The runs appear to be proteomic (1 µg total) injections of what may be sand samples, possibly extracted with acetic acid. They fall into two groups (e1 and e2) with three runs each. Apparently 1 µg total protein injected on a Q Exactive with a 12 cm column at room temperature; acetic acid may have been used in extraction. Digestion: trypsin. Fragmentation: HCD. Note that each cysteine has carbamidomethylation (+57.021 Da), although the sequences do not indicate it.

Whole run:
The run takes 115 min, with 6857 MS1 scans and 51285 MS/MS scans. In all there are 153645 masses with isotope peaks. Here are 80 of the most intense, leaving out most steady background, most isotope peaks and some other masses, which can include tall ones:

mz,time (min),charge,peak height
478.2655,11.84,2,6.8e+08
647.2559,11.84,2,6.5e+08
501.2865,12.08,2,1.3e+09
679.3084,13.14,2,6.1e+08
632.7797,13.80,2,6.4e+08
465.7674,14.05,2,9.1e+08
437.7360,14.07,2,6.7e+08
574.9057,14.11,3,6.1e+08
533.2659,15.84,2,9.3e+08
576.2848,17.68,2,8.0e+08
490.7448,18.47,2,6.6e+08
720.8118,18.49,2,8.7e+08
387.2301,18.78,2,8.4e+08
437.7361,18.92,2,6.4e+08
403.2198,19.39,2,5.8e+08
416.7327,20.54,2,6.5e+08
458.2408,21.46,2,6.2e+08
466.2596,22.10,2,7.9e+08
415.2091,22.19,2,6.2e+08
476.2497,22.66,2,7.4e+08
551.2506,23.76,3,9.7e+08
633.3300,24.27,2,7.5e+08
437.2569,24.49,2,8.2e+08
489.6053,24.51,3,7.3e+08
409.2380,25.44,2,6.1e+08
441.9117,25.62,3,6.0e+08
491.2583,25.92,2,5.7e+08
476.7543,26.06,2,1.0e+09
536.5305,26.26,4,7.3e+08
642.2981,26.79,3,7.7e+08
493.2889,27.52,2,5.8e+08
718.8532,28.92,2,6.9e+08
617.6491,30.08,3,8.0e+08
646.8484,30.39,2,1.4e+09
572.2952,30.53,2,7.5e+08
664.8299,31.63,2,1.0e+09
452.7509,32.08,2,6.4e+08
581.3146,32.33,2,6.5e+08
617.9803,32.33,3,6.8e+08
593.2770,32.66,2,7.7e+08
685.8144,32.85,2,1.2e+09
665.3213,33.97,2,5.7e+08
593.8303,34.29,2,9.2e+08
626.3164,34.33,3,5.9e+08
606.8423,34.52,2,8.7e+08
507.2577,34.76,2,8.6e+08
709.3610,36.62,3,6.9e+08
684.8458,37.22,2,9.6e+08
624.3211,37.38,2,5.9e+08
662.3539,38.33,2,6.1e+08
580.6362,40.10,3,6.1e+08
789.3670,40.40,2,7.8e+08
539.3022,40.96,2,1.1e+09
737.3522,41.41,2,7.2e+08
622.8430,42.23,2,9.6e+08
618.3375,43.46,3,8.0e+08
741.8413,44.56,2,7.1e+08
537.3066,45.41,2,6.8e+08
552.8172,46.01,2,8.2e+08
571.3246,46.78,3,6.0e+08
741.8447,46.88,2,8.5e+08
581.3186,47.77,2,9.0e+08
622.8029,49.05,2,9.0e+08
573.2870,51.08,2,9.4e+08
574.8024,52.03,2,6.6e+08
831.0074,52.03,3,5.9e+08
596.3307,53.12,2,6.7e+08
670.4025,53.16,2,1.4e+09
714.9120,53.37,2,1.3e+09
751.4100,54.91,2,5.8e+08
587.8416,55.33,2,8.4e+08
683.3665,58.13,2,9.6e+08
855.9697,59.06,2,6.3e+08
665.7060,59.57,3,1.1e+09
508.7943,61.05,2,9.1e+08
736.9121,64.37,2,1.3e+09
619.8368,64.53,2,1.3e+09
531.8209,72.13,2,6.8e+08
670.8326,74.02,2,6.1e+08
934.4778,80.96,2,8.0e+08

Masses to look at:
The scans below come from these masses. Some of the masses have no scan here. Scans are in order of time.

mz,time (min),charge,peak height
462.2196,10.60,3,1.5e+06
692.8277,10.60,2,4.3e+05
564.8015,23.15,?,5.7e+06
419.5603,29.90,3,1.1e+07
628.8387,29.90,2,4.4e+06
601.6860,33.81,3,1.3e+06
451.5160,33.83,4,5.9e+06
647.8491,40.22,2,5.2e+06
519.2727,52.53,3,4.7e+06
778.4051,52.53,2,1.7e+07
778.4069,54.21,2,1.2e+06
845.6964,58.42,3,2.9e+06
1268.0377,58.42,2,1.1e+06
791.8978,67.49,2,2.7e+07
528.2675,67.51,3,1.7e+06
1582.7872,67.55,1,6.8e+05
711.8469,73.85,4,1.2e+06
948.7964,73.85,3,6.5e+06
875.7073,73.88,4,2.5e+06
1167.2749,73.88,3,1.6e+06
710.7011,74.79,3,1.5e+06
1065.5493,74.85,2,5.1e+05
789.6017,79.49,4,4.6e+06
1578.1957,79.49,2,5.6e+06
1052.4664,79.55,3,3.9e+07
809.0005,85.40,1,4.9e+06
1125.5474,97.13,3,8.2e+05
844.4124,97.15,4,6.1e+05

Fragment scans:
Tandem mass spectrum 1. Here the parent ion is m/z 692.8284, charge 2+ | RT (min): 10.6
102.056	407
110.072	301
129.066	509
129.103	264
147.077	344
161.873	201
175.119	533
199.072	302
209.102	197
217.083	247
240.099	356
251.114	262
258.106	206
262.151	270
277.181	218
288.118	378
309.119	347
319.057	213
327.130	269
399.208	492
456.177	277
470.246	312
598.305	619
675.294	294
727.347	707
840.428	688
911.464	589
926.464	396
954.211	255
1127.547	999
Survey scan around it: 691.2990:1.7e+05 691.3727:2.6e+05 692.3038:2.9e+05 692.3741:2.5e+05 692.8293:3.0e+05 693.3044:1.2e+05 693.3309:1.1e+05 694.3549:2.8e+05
Suggested sequence: EQSEALEQAHSR - very strong, 99%
Peak labels: a1 102.056, imm(H) 110.072, y1 175.119, int. SE-H2O 199.072, int. AH 209.102, int. SE 217.083, b2-H2O 240.099, b2 258.106, y2 262.151, int. SEA 288.118, b3-H2O 327.130, y3 399.208, b4-H2O 456.177, y4 470.246, y5 598.305, y6 727.347, y7 840.428, y8 911.464, y10 1127.547

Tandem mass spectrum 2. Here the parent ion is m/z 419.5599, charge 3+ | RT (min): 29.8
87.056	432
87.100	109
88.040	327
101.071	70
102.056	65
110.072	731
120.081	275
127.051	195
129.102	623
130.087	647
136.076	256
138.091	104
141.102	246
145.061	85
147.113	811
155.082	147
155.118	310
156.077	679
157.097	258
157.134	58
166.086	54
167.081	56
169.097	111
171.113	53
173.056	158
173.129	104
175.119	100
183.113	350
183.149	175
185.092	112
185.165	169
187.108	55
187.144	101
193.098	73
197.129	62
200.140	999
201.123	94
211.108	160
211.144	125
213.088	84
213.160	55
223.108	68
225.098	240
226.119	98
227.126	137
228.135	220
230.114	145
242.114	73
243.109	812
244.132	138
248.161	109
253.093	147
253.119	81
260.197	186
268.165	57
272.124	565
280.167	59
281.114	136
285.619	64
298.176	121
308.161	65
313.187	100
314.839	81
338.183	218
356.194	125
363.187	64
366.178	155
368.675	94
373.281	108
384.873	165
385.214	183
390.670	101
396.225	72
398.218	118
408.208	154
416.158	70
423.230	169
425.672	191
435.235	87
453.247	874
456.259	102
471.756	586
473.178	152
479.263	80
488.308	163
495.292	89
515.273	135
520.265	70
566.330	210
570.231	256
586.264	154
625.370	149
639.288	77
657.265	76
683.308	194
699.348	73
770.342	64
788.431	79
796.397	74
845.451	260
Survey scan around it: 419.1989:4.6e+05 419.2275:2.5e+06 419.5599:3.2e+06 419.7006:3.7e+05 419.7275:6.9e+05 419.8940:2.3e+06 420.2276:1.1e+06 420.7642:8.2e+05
Suggested sequence: NLSPGYHDIIK - very strong, 99%
Peak labels: a1 87.056, imm(D) 88.040, imm(H) 110.072, y1-H2O 129.102, y1-NH3 130.087, imm(Y) 136.076, y1 147.113, y3(2+) 187.144, a2 200.140, b2-NH3 211.108, b2 228.135, int. SPG 242.114, y2 260.197, int. LSP-H2O 280.167, int. LSP 298.176, y5(2+) 313.187, y8(3+) 314.839, int. HDI 366.178, y3 373.281, int. YHD 416.158, y7(2+) 423.230, y8(2+) 471.756, int. GYHD 473.178, int. HDII 479.263, y4 488.308, y9(2+) 515.273, int. PGYHD 570.231, y5 625.370, y6 788.431, y7 845.451

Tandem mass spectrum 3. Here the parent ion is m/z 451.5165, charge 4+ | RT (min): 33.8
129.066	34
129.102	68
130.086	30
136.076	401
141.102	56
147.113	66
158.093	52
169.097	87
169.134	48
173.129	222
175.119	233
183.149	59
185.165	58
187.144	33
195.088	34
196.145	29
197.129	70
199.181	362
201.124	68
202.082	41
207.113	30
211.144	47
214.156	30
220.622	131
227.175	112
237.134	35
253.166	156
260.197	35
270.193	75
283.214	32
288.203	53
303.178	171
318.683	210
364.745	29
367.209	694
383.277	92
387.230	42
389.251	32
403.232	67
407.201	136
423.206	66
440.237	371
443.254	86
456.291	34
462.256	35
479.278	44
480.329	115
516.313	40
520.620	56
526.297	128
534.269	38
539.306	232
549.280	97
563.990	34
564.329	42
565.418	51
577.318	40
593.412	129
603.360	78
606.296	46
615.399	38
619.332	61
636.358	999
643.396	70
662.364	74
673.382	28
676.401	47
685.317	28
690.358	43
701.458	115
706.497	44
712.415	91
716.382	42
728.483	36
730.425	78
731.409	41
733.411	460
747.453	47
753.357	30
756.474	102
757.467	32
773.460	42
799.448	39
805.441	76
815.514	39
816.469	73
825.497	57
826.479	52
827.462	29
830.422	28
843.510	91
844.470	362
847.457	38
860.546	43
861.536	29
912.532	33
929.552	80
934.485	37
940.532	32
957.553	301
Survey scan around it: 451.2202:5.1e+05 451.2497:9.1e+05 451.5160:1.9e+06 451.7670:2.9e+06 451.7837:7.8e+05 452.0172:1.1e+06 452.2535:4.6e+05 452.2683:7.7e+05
Suggested sequence: ILIRPLYSNPPVHGAR - very strong, 99%
Peak labels: int. GA 129.066, imm(Y) 136.076, y1-NH3 158.093, int. PV-CO 169.134, y1 175.119, int. PL-CO 183.149, int. HG 195.088, int. PV 197.129, a2 199.181, int. SN 202.082, int. PL 211.144, y4(2+) 220.622, b2 227.175, int. VH 237.134, int. IR 270.193, b5-H2O(2+) 288.203, y3 303.178, y6(2+) 318.683, y7(2+) 367.209, int. LIR 383.277, y4-NH3 423.206, y4 440.237, int. LIRP 480.329, y14(3+) 526.297, y5 539.306, y10(2+) 549.280, y15(3+) 563.990, y15(3+) iso1 564.329, a5 565.418, b5 593.412, y6-NH3 619.332, y6 636.358, b6 706.497, y7-NH3 716.382, y7 733.411, y8-NH3 830.422, y8 847.457, y9 934.485

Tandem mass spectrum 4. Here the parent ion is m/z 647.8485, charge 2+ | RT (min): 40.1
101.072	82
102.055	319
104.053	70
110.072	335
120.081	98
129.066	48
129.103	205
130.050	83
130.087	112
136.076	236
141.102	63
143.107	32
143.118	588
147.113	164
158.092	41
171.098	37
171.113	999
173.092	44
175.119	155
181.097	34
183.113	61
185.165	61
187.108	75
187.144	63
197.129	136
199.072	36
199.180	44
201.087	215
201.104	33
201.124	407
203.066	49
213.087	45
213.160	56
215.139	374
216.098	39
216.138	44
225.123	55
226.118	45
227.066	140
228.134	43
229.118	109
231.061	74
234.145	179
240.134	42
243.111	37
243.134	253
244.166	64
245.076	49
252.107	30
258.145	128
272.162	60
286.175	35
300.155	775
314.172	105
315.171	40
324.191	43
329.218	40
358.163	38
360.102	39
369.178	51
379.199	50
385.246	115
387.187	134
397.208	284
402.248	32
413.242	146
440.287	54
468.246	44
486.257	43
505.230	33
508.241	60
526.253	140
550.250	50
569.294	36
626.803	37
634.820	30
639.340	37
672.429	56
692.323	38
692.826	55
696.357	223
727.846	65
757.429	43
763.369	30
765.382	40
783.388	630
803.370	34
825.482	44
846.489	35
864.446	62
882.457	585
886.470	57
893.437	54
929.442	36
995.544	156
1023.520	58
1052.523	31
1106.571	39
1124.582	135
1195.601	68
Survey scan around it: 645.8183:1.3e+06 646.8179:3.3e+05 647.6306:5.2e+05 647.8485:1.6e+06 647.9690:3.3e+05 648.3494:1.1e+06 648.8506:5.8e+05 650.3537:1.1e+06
Suggested sequence: VAEIVSGLEYSK - very strong, 99%
Peak labels: imm(E) 102.055, y1-H2O 129.103, y1-NH3 130.087, imm(Y) 136.076, a2 143.118, y1 147.113, b2 171.113, int. AE-CO 173.092, int. IV-CO 185.165, int. VS 187.108, int. AE 201.087, int. IV 213.160, int. EI-CO 215.139, int. EI-H2O 225.123, y2 234.145, int. SGL-H2O 240.134, int. EI 243.134, int. SGL 258.145, a3 272.162, b3 300.155, int. AEI 314.172, y3-H2O 379.199, a4 385.246, int. SGLE 387.187, y3 397.208, b4 413.242, y4-H2O 508.241, y4 526.253, y5 639.340, y6 696.357, y7-H2O 765.382, y7 783.388, y8-H2O 864.446, y8 882.457, y9 995.544, y10-H2O 1106.571, y10 1124.582

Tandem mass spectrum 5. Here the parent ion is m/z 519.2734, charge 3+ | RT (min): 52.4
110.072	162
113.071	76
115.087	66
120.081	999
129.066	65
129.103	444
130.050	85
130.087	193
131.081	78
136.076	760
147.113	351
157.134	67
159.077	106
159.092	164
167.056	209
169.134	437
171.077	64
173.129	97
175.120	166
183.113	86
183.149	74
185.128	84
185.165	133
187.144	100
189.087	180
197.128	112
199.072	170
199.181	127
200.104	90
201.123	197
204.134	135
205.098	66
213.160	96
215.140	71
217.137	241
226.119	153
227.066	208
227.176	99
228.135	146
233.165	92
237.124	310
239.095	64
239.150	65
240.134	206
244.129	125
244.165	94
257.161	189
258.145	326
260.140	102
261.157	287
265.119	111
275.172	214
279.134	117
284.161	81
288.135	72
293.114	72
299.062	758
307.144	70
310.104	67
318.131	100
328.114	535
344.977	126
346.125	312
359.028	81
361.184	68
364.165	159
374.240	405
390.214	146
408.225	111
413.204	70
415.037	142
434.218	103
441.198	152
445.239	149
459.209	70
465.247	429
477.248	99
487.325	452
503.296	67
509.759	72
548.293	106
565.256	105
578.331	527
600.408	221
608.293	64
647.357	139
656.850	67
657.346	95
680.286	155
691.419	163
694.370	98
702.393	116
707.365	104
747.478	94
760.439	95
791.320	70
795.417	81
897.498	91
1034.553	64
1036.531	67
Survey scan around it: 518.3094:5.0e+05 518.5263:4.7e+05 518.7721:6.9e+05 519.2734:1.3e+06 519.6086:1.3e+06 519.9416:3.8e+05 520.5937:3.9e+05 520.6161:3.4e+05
Suggested sequence: GTVTYDGDFLIVQK - very strong, 99%
Peak labels: imm(F) 120.081, y1-H2O 129.103, y1-NH3 130.087, a2 131.081, imm(Y) 136.076, y1 147.113, b2 159.077, b3-H2O 240.134, y4(2+) 244.165, y2-H2O 257.161, b3 258.145, y2 275.172, y3 374.240, y4 487.325, y5 600.408, y6 747.478, b8-H2O 791.320, y9 1034.553

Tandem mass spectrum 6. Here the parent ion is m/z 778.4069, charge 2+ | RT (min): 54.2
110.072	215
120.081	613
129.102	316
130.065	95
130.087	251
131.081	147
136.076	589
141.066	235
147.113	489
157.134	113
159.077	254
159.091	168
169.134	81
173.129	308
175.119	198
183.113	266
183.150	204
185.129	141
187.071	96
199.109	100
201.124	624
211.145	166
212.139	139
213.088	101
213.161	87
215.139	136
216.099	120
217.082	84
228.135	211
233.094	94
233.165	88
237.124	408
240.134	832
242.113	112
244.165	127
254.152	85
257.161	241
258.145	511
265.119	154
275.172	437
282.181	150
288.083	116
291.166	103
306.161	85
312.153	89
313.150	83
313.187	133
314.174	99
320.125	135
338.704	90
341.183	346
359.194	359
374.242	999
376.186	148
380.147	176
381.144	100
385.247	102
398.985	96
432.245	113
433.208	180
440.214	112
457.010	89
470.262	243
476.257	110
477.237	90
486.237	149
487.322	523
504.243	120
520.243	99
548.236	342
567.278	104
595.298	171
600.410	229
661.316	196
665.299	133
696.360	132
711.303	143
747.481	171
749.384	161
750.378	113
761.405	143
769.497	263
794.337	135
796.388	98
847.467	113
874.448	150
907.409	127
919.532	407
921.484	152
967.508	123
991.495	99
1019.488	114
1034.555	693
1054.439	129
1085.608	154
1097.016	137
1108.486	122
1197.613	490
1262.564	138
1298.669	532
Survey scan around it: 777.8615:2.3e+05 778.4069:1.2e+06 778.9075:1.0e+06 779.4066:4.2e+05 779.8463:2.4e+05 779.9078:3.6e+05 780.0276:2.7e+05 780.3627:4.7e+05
The same neutral mass as scan 5, at another charge, but 2 min later. Recurring here: scan 5's b3, y1, y2, y3, y4, y5, y6 and y9.
Suggested sequence: GTVTYDGDFLIVQK - very strong, 99%
Peak labels: imm(F) 120.081, y1-H2O 129.102, y1-NH3 130.087, a2 131.081, imm(Y) 136.076, b2-H2O 141.066, y1 147.113, b2 159.077, int. TV-CO 173.129, int. TV-H2O 183.113, int. TV 201.124, int. IV 213.161, int. VQ 228.135, int. TY-CO 237.124, b3-H2O 240.134, y2-H2O 257.161, b3 258.145, int. TY 265.119, y2 275.172, int. DGD 288.083, int. GDF 320.125, b4-H2O 341.183, b4 359.194, y3 374.242, int. DFL 376.186, int. TYD 380.147, int. GDFL 433.208, y4 487.322, b5-H2O 504.243, y5 600.410, y6 747.481, y8 919.532, y9 1034.555, y10 1197.613, y11 1298.669

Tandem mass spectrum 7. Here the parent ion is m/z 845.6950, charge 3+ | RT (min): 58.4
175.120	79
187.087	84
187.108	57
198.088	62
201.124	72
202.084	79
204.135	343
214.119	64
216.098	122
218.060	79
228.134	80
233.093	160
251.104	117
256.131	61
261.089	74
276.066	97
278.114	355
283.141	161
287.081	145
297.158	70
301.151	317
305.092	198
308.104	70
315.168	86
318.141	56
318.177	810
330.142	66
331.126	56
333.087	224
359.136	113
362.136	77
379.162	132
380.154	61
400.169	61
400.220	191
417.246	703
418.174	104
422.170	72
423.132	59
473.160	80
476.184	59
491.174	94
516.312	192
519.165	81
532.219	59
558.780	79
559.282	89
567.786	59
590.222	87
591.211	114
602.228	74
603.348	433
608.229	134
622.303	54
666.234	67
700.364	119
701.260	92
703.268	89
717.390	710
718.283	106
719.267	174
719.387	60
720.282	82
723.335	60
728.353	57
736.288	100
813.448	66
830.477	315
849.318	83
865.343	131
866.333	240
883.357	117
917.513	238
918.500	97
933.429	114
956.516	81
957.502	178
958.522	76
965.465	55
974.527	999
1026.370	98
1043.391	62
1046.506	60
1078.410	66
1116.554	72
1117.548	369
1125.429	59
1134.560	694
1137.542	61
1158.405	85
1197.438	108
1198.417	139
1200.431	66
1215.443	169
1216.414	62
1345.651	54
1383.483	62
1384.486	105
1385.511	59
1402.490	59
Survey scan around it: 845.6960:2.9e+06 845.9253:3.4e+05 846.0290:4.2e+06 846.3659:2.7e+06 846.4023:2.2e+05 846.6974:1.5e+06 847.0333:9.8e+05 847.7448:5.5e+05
Suggested sequence: YNTGGDQFCDGWCGSLNSVVNGK - very strong, 99%
Peak labels: y2-NH3 187.108, int. NT-H2O 198.088, int. SL 201.124, int. NS 202.084, y2 204.135, int. VN 214.119, int. NT 216.098, int. CG 218.060, int. LN 228.134, b2-NH3 261.089, int. CD 276.066, b2 278.114, int. CGS-H2O 287.081, int. SLN-H2O 297.158, y3-NH3 301.151, int. CGS 305.092, int. FC 308.104, int. SLN 315.168, y3 318.177, int. NTGG 330.142, int. TGGD 331.126, int. CDG 333.087, int. DGW 359.136, b3-NH3 362.136, b3 379.162, y4-NH3 400.220, y4 417.246, b4-H2O 418.174, int. FCD 423.132, int. WCGS 491.174, y5 516.312, int. CDGW 519.165, y11-H2O(2+) 558.780, y11-H2O(2+) iso1 559.282, y11(2+) 567.786, b6-H2O 590.222, b6-NH3 591.211, y6 603.348, b6 608.229, y7-NH3 700.364, y7 717.390, b7-H2O 718.283, b7-NH3 719.267, b7 736.288, y8-NH3 813.448, y8 830.477, b8-H2O 865.343, b8-NH3 866.333, b8 883.357, y9 917.513, y10-H2O 956.516, y10-NH3 957.502, y10 974.527, b9-NH3 1026.370, b9 1043.391, y11-H2O 1116.554, y11 1134.560, b11-H2O 1197.438, b11-NH3 1198.417, b11 1215.443, b12-NH3 1384.486

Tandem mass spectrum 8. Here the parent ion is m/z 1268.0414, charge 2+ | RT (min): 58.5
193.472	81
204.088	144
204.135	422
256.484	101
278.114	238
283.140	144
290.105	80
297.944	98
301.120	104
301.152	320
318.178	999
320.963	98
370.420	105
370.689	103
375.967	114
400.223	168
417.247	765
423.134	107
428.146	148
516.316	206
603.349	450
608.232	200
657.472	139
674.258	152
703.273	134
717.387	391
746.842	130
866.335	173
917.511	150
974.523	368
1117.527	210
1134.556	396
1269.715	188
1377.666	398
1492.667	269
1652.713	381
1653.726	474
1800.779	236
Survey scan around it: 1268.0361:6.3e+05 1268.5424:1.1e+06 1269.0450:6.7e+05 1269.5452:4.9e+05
Same neutral mass as scan 7, in a different charge state and at about the same time. The peaks in common include that scan's y3, y4, y5, y6, y7, y9, y10 and y11.
Suggested sequence: YNTGGDQFCDGWCGSLNSVVNGK - very strong, 99%
Peak labels: y2 204.135, b2 278.114, y3-NH3 301.152, y3 318.178, y4-NH3 400.223, y4 417.247, int. FCD 423.134, y5 516.316, y6 603.349, b6 608.232, y7 717.387, y14(2+) 746.842, b8-NH3 866.335, y9 917.511, y10 974.523, y11-NH3 1117.527, y11 1134.556, y13 1377.666, y14 1492.667, y15 1652.713, y15 iso1 1653.726

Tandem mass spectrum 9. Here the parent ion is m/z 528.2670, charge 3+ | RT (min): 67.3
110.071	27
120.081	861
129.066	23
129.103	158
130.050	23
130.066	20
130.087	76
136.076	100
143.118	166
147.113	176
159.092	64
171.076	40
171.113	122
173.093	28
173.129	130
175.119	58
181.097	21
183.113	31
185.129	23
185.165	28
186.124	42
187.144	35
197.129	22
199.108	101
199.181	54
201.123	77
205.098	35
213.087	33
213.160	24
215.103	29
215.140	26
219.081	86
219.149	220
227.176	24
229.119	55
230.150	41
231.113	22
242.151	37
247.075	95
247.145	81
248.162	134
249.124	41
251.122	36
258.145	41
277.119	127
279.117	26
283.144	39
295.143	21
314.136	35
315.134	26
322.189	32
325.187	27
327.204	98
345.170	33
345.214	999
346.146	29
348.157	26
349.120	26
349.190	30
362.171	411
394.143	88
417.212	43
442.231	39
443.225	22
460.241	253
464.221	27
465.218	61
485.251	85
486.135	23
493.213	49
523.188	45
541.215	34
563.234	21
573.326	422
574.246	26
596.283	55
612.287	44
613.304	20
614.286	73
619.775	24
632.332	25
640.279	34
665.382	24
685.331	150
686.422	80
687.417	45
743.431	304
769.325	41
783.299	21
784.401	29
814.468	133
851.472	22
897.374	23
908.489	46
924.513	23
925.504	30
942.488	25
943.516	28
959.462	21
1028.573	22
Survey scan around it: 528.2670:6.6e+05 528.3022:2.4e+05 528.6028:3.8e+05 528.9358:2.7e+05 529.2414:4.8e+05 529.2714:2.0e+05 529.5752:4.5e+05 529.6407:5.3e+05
Suggested sequence: FVDMFEAGIIDPTK - very strong, 99%
Peak labels: imm(F) 120.081, int. AG 129.066, y1-H2O 129.103, y1-NH3 130.087, int. GI-CO 143.118, y1 147.113, int. GI 171.113, int. PT-H2O 181.097, int. PT 199.108, int. II-CO 199.181, int. ID-CO 201.123, int. DP 213.087, int. VD 215.103, int. DM-CO 219.081, a2 219.149, int. II 227.176, int. ID 229.119, y2-H2O 230.150, int. AGI 242.151, int. DM 247.075, b2 247.145, y2 248.162, int. FE-CO 249.124, int. MF-CO 251.122, int. FE 277.119, int. MF 279.117, int. DPT 314.136, y3-H2O 327.204, y3 345.214, int. VDM 346.146, int. FEA 348.157, b3 362.171, int. DMF 394.143, y4-H2O 442.231, y4 460.241, a4 465.218, b4 493.213, int. DMFE 523.188, y5 573.326, a5 612.287, b5 640.279, y7 743.431, b6 769.325, y8 814.468, b8 897.374, y9-H2O 925.504, y9 943.516

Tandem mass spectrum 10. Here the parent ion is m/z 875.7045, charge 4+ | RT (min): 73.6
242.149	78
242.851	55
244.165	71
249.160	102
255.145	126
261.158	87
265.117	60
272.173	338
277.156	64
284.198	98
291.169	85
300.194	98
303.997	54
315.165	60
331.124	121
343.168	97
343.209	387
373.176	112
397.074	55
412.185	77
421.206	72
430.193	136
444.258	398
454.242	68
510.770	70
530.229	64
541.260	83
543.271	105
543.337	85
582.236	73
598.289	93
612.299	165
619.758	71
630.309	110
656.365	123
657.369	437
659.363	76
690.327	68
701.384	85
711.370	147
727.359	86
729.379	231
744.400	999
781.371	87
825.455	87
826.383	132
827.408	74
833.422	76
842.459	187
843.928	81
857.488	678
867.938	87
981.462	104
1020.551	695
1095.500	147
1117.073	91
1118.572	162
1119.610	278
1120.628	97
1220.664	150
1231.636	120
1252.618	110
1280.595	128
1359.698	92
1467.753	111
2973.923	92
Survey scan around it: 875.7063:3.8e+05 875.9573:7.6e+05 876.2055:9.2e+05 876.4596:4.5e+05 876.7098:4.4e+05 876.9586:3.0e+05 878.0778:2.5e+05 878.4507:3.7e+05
Suggested sequence: SVLSGDAVILQGQPHNGPPPEWTVYLSNVTAPR - strong, 90%
Peak labels: int. LQ 242.149, int. YL-CO 249.160, y2-NH3 255.145, y2 272.173, int. YL 277.156, int. AVI 284.198, b3 300.194, int. LSN 315.165, int. SGDA 331.124, y3 343.209, int. PPPE 421.206, y4 444.258, b6-H2O 541.260, b7-H2O 612.299, b7 630.309, y6 657.369, a8 701.384, b8-H2O 711.370, b8 729.379, y7 744.400, b9 842.459, y8 857.488, y9 1020.551, y10 1119.610, y11 1220.664, b24-H2O(2+) 1231.636

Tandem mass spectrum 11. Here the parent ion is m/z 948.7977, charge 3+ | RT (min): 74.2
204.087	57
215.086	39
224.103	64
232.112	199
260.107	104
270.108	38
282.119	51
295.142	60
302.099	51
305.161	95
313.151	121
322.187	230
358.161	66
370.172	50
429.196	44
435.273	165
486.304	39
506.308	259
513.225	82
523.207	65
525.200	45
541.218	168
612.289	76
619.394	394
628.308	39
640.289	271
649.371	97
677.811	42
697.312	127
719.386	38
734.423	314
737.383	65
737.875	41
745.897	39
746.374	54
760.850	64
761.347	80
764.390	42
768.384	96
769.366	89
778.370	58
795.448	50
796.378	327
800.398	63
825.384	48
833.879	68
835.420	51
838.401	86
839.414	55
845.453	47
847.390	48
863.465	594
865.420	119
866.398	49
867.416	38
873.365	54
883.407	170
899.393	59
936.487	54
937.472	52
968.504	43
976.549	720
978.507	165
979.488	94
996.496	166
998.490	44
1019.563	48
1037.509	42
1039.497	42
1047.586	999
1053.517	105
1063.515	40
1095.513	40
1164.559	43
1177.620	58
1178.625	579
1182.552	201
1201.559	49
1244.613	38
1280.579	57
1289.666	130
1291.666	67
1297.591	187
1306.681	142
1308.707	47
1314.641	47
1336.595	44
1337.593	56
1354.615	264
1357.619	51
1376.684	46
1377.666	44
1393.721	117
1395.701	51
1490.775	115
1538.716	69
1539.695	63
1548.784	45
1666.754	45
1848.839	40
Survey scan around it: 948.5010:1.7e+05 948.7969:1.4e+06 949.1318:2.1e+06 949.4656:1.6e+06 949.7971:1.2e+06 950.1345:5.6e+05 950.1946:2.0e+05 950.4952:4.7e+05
Suggested sequence: CVGSHVGVSIGEDGPSQMALEDLAIFR - very strong, 99%
Peak labels: a2 232.112, b2 260.107, int. DGP 270.108, int. GSH 282.119, int. PSQ-H2O 295.142, int. GED 302.099, y2-NH3 305.161, int. PSQ 313.151, y2 322.187, int. LED 358.161, int. GPSQ 370.172, int. ALED 429.196, y3 435.273, y4 506.308, a5 513.225, b5-H2O 523.207, b5 541.218, y5 619.394, b6 640.289, b14(2+) 677.811, b7 697.312, y6 734.423, y13-NH3(2+) 737.383, y13(2+) 745.897, b16-H2O(2+) 760.850, b16-H2O(2+) iso1 761.347, a8 768.384, b8-H2O 778.370, b8 796.378, b17(2+) 833.879, y7-H2O 845.453, y7 863.465, b9 883.407, b18(2+) 899.393, a10 968.504, y8 976.549, b10 996.496, y9 1047.586, b11 1053.517, b12-H2O 1164.559, y10 1178.625, b12 1182.552, y11-NH3 1289.666, b13 1297.591, y11 1306.681, b14-H2O 1336.595, b14-H2O iso1 1337.593, b14 1354.615, y12-NH3 1376.684, y12 1393.721, y13 1490.775, b17 1666.754

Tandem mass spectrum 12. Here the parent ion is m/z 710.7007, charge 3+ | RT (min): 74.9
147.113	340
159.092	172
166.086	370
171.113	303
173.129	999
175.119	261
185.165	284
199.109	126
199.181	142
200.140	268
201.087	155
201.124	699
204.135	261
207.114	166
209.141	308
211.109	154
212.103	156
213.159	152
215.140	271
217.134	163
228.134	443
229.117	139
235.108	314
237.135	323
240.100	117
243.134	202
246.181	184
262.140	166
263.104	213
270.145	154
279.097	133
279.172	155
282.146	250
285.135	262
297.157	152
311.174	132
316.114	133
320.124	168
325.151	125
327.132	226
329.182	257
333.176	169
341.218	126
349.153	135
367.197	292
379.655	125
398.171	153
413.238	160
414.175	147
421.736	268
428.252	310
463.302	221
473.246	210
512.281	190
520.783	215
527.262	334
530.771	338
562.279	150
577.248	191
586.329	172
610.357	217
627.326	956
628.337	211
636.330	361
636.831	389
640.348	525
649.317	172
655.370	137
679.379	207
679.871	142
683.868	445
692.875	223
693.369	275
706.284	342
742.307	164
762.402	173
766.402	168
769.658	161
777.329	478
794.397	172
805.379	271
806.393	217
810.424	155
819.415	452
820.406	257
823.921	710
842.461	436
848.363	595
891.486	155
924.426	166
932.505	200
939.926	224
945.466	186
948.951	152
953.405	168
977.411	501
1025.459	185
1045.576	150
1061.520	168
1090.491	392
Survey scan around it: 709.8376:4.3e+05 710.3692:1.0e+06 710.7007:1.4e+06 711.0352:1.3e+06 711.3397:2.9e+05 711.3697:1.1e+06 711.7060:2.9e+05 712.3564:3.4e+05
Suggested sequence: TVSLQVPTTIIEAAEDEADK - very strong, 99%
Peak labels: y1 147.113, a2 173.129, b2 201.124, y2 262.140, b3-H2O 270.145, int. SLQ-H2O 311.174, int. AED 316.114, int. SLQ 329.182, y3 333.176, int. LQV 341.218, int. PTTI 413.238, int. VSLQ 428.252, y5 577.248, b6-H2O 610.357, int. PTTIIE 655.370, y6 706.284, y7 777.329, y8 848.363, y9 977.411, y10 1090.491

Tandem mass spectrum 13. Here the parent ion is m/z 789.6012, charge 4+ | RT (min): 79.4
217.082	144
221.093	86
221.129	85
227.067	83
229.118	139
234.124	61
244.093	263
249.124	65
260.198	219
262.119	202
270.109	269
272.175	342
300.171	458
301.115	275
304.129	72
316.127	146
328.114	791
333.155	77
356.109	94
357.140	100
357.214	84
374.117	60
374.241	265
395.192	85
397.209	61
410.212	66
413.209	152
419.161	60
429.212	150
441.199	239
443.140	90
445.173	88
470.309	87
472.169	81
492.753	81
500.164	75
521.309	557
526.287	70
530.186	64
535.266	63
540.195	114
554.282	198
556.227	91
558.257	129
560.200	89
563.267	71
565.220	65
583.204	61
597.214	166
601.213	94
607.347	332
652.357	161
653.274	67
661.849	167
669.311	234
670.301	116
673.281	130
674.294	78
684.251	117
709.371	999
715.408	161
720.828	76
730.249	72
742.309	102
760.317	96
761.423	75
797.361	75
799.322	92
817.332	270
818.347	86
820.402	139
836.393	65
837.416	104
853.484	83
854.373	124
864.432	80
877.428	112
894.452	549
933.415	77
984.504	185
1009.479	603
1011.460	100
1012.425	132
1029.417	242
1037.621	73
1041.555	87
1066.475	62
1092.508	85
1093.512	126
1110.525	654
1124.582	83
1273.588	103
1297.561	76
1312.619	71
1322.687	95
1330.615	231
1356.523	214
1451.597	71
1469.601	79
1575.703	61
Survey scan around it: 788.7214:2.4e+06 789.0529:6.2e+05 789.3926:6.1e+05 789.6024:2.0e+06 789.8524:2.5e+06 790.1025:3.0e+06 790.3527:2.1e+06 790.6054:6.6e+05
Suggested sequence: LWEEDSGPDPDDLLDQGYTDGQGMFNLK - very strong, 99%
Peak labels: int. TD 217.082, int. GY 221.093, int. DL 229.118, int. FN-CO 234.124, int. DQ 244.093, y2 260.198, int. FN 262.119, int. GPD 270.109, a2 272.175, b2 300.171, int. DQG 301.115, int. WE 316.127, int. DPD 328.114, int. EED-H2O 356.109, int. DSGP 357.140, y3-NH3 357.214, int. EED 374.117, y3 374.241, b3 429.212, int. PDDL 441.199, int. DPDD 443.140, int. WEE 445.173, y4 521.309, int. PDPDD 540.195, int. PDDLL 554.282, b4 558.257, int. WEED 560.200, y5 652.357, int. PDPDDL 653.274, int. PDDLLD 669.311, b5 673.281, y6 709.371, y13-H2O(2+) 720.828, b6-H2O 742.309, b6 760.317, b7-H2O 799.322, b7 817.332, y7-NH3 820.402, y8-NH3 877.428, y8 894.452, y9 1009.479, b9 1029.417, y10-H2O 1092.508, y10 1110.525, y11 1273.588, y12 1330.615, b12 1356.523, b13-H2O 1451.597, b13 1469.601

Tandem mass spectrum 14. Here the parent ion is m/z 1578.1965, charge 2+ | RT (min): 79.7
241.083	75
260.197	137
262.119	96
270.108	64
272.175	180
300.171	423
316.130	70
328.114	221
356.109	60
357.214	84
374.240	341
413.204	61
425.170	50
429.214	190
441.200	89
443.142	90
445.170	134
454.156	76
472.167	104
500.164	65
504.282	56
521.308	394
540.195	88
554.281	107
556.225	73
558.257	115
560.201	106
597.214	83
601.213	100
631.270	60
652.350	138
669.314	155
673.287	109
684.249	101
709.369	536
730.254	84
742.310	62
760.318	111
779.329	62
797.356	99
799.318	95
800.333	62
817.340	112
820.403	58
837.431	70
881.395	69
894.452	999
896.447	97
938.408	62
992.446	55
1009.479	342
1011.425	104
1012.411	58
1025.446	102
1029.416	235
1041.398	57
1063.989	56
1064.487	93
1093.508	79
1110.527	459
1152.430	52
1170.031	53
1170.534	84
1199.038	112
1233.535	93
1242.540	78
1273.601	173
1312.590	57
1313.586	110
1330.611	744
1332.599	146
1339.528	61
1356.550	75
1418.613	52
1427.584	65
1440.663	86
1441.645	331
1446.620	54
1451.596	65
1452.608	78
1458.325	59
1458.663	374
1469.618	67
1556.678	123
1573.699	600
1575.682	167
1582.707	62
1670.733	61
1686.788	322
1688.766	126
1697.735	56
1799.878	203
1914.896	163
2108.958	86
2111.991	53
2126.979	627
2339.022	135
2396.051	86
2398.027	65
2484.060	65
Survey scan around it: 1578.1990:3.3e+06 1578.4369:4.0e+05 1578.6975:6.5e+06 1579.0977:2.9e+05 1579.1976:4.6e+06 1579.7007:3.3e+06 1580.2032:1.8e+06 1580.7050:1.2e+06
The same neutral mass as scan 13, at another charge and at about the same time. The peaks in common include that scan's y4, y5, y6, y8, y9, y10, y11 and y12.
Suggested sequence: LWEEDSGPDPDDLLDQGYTDGQGMFNLK - very strong, 99%
Peak labels: y2 260.197, int. FN 262.119, int. GPD 270.108, a2 272.175, b2 300.171, int. WE 316.130, int. DPD 328.114, y3-NH3 357.214, y3 374.240, int. PDPD 425.170, b3 429.214, int. PDDL 441.200, int. DPDD 443.142, int. WEE 445.170, y4-NH3 504.282, y4 521.308, int. PDPDD 540.195, int. PDDLL 554.281, b4 558.257, int. WEED 560.201, y5 652.350, int. PDDLLD 669.314, b5 673.287, y6 709.369, b6-H2O 742.310, b6 760.318, b7-H2O 799.318, b7 817.340, y7-NH3 820.403, y7 837.431, y8 894.452, y9-NH3 992.446, y9 1009.479, b9 1029.416, y19(2+) 1063.989, y19(2+) iso1 1064.487, y10-NH3 1093.508, y10 1110.527, y21(2+) 1170.031, y21(2+) iso1 1170.534, y23-NH3(2+) 1233.535, y11 1273.601, y12-H2O 1312.590, y12-NH3 1313.586, y12 1330.611, y13-H2O 1440.663, y13-NH3 1441.645, b13-H2O 1451.596, b13-H2O iso1 1452.608, y13 1458.663, b13 1469.618, y14-NH3 1556.678, y14 1573.699, b14 1582.707, y15 1686.788, b15 1697.735, y16 1799.878, y17 1914.896, y19-H2O 2108.958, y19 2126.979, y22 2396.051

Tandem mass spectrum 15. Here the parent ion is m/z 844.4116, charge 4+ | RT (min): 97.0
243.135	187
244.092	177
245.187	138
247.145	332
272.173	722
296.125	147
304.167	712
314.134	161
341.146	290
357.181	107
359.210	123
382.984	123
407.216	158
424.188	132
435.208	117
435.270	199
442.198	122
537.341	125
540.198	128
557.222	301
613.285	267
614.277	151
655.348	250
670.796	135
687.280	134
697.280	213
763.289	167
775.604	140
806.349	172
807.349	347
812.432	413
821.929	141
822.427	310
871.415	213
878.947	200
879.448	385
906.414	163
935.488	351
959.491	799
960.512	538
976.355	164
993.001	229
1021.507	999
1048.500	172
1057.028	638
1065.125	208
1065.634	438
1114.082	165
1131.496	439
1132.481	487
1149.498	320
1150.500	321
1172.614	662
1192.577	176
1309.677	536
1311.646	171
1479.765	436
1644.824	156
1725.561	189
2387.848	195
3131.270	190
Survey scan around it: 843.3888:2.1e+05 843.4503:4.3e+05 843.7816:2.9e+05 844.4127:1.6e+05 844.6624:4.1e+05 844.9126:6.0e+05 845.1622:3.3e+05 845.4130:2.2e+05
Suggested sequence: FVGMPNETDGTLAGDLNYGLHNVFFTELFR - very strong, 99%
Peak labels: int. EL 243.135, int. NE 244.092, b2 247.145, b3 304.167, int. PNE 341.146, int. LAGD 357.181, b4 435.208, y3 435.270, int. PNET 442.198, int. PNETD 557.222, y10(2+) 655.348, y6 812.432, y13(2+) 821.929, y14(2+) 878.947, y14(2+) iso1 879.448, y15(2+) 935.488, y7 959.491, y16(2+) 993.001, y17(2+) 1021.507, y18-NH3(2+) 1048.500, y18(2+) 1057.028, b11-H2O 1131.496, b11-NH3 1132.481, b11 1149.498, b22-NH3(2+) 1150.500, y9 1172.614, y10 1309.677, y12 1479.765

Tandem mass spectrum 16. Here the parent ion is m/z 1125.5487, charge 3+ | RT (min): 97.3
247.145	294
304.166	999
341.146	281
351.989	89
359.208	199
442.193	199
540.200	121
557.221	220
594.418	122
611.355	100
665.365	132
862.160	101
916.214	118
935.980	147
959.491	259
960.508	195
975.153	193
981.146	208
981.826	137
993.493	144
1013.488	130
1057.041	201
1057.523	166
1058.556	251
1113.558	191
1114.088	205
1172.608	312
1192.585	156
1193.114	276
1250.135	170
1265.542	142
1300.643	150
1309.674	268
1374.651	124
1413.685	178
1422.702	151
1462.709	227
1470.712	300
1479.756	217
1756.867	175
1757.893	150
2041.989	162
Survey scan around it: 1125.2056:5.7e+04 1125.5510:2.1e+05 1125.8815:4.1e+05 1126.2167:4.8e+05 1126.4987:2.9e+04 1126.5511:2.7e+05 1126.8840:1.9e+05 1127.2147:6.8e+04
Same neutral mass as scan 15, at another charge and at about the same time. Recurring here: that scan's b2, b3, y7, y9, y10, y12 and y18(2+).
Suggested sequence: FVGMPNETDGTLAGDLNYGLHNVFFTELFR - very strong, 99%
Peak labels: b2 247.145, b3 304.166, int. PNE 341.146, int. PNET 442.193, int. PNETD 557.221, y5 665.365, y7 959.491, y18(2+) 1057.041, y8 1058.556, y19(2+) 1113.558, y9 1172.608, y21(2+) 1192.585, y22(2+) 1250.135, y23(2+) 1300.643, y10 1309.674, y25-NH3(2+) 1413.685, y26(2+) 1470.712, y12 1479.756, y14 1756.867, y17 2041.989

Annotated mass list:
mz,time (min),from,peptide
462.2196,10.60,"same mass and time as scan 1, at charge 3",EQSEALEQAHSR
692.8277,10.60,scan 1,EQSEALEQAHSR
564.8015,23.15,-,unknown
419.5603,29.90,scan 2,NLSPGYHDIIK
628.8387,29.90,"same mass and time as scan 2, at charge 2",NLSPGYHDIIK
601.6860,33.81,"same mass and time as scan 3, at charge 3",ILIRPLYSNPPVHGAR
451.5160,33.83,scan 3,ILIRPLYSNPPVHGAR
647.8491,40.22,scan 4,VAEIVSGLEYSK
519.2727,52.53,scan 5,GTVTYDGDFLIVQK
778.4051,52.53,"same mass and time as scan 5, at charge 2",GTVTYDGDFLIVQK
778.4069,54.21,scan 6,GTVTYDGDFLIVQK
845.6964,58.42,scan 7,YNTGGDQFCDGWCGSLNSVVNGK
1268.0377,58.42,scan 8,YNTGGDQFCDGWCGSLNSVVNGK
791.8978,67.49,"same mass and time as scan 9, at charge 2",FVDMFEAGIIDPTK
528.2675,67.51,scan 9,FVDMFEAGIIDPTK
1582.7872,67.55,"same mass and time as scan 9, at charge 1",FVDMFEAGIIDPTK
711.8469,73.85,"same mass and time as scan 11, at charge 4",CVGSHVGVSIGEDGPSQMALEDLAIFR
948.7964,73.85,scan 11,CVGSHVGVSIGEDGPSQMALEDLAIFR
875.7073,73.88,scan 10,SVLSGDAVILQGQPHNGPPPEWTVYLSNVTAPR
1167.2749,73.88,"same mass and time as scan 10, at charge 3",SVLSGDAVILQGQPHNGPPPEWTVYLSNVTAPR
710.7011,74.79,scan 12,TVSLQVPTTIIEAAEDEADK
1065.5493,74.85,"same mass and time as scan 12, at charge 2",TVSLQVPTTIIEAAEDEADK
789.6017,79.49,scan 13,LWEEDSGPDPDDLLDQGYTDGQGMFNLK
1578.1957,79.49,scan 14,LWEEDSGPDPDDLLDQGYTDGQGMFNLK
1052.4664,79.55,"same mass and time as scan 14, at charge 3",LWEEDSGPDPDDLLDQGYTDGQGMFNLK
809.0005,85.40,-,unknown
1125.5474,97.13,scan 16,FVGMPNETDGTLAGDLNYGLHNVFFTELFR
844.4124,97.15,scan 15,FVGMPNETDGTLAGDLNYGLHNVFFTELFR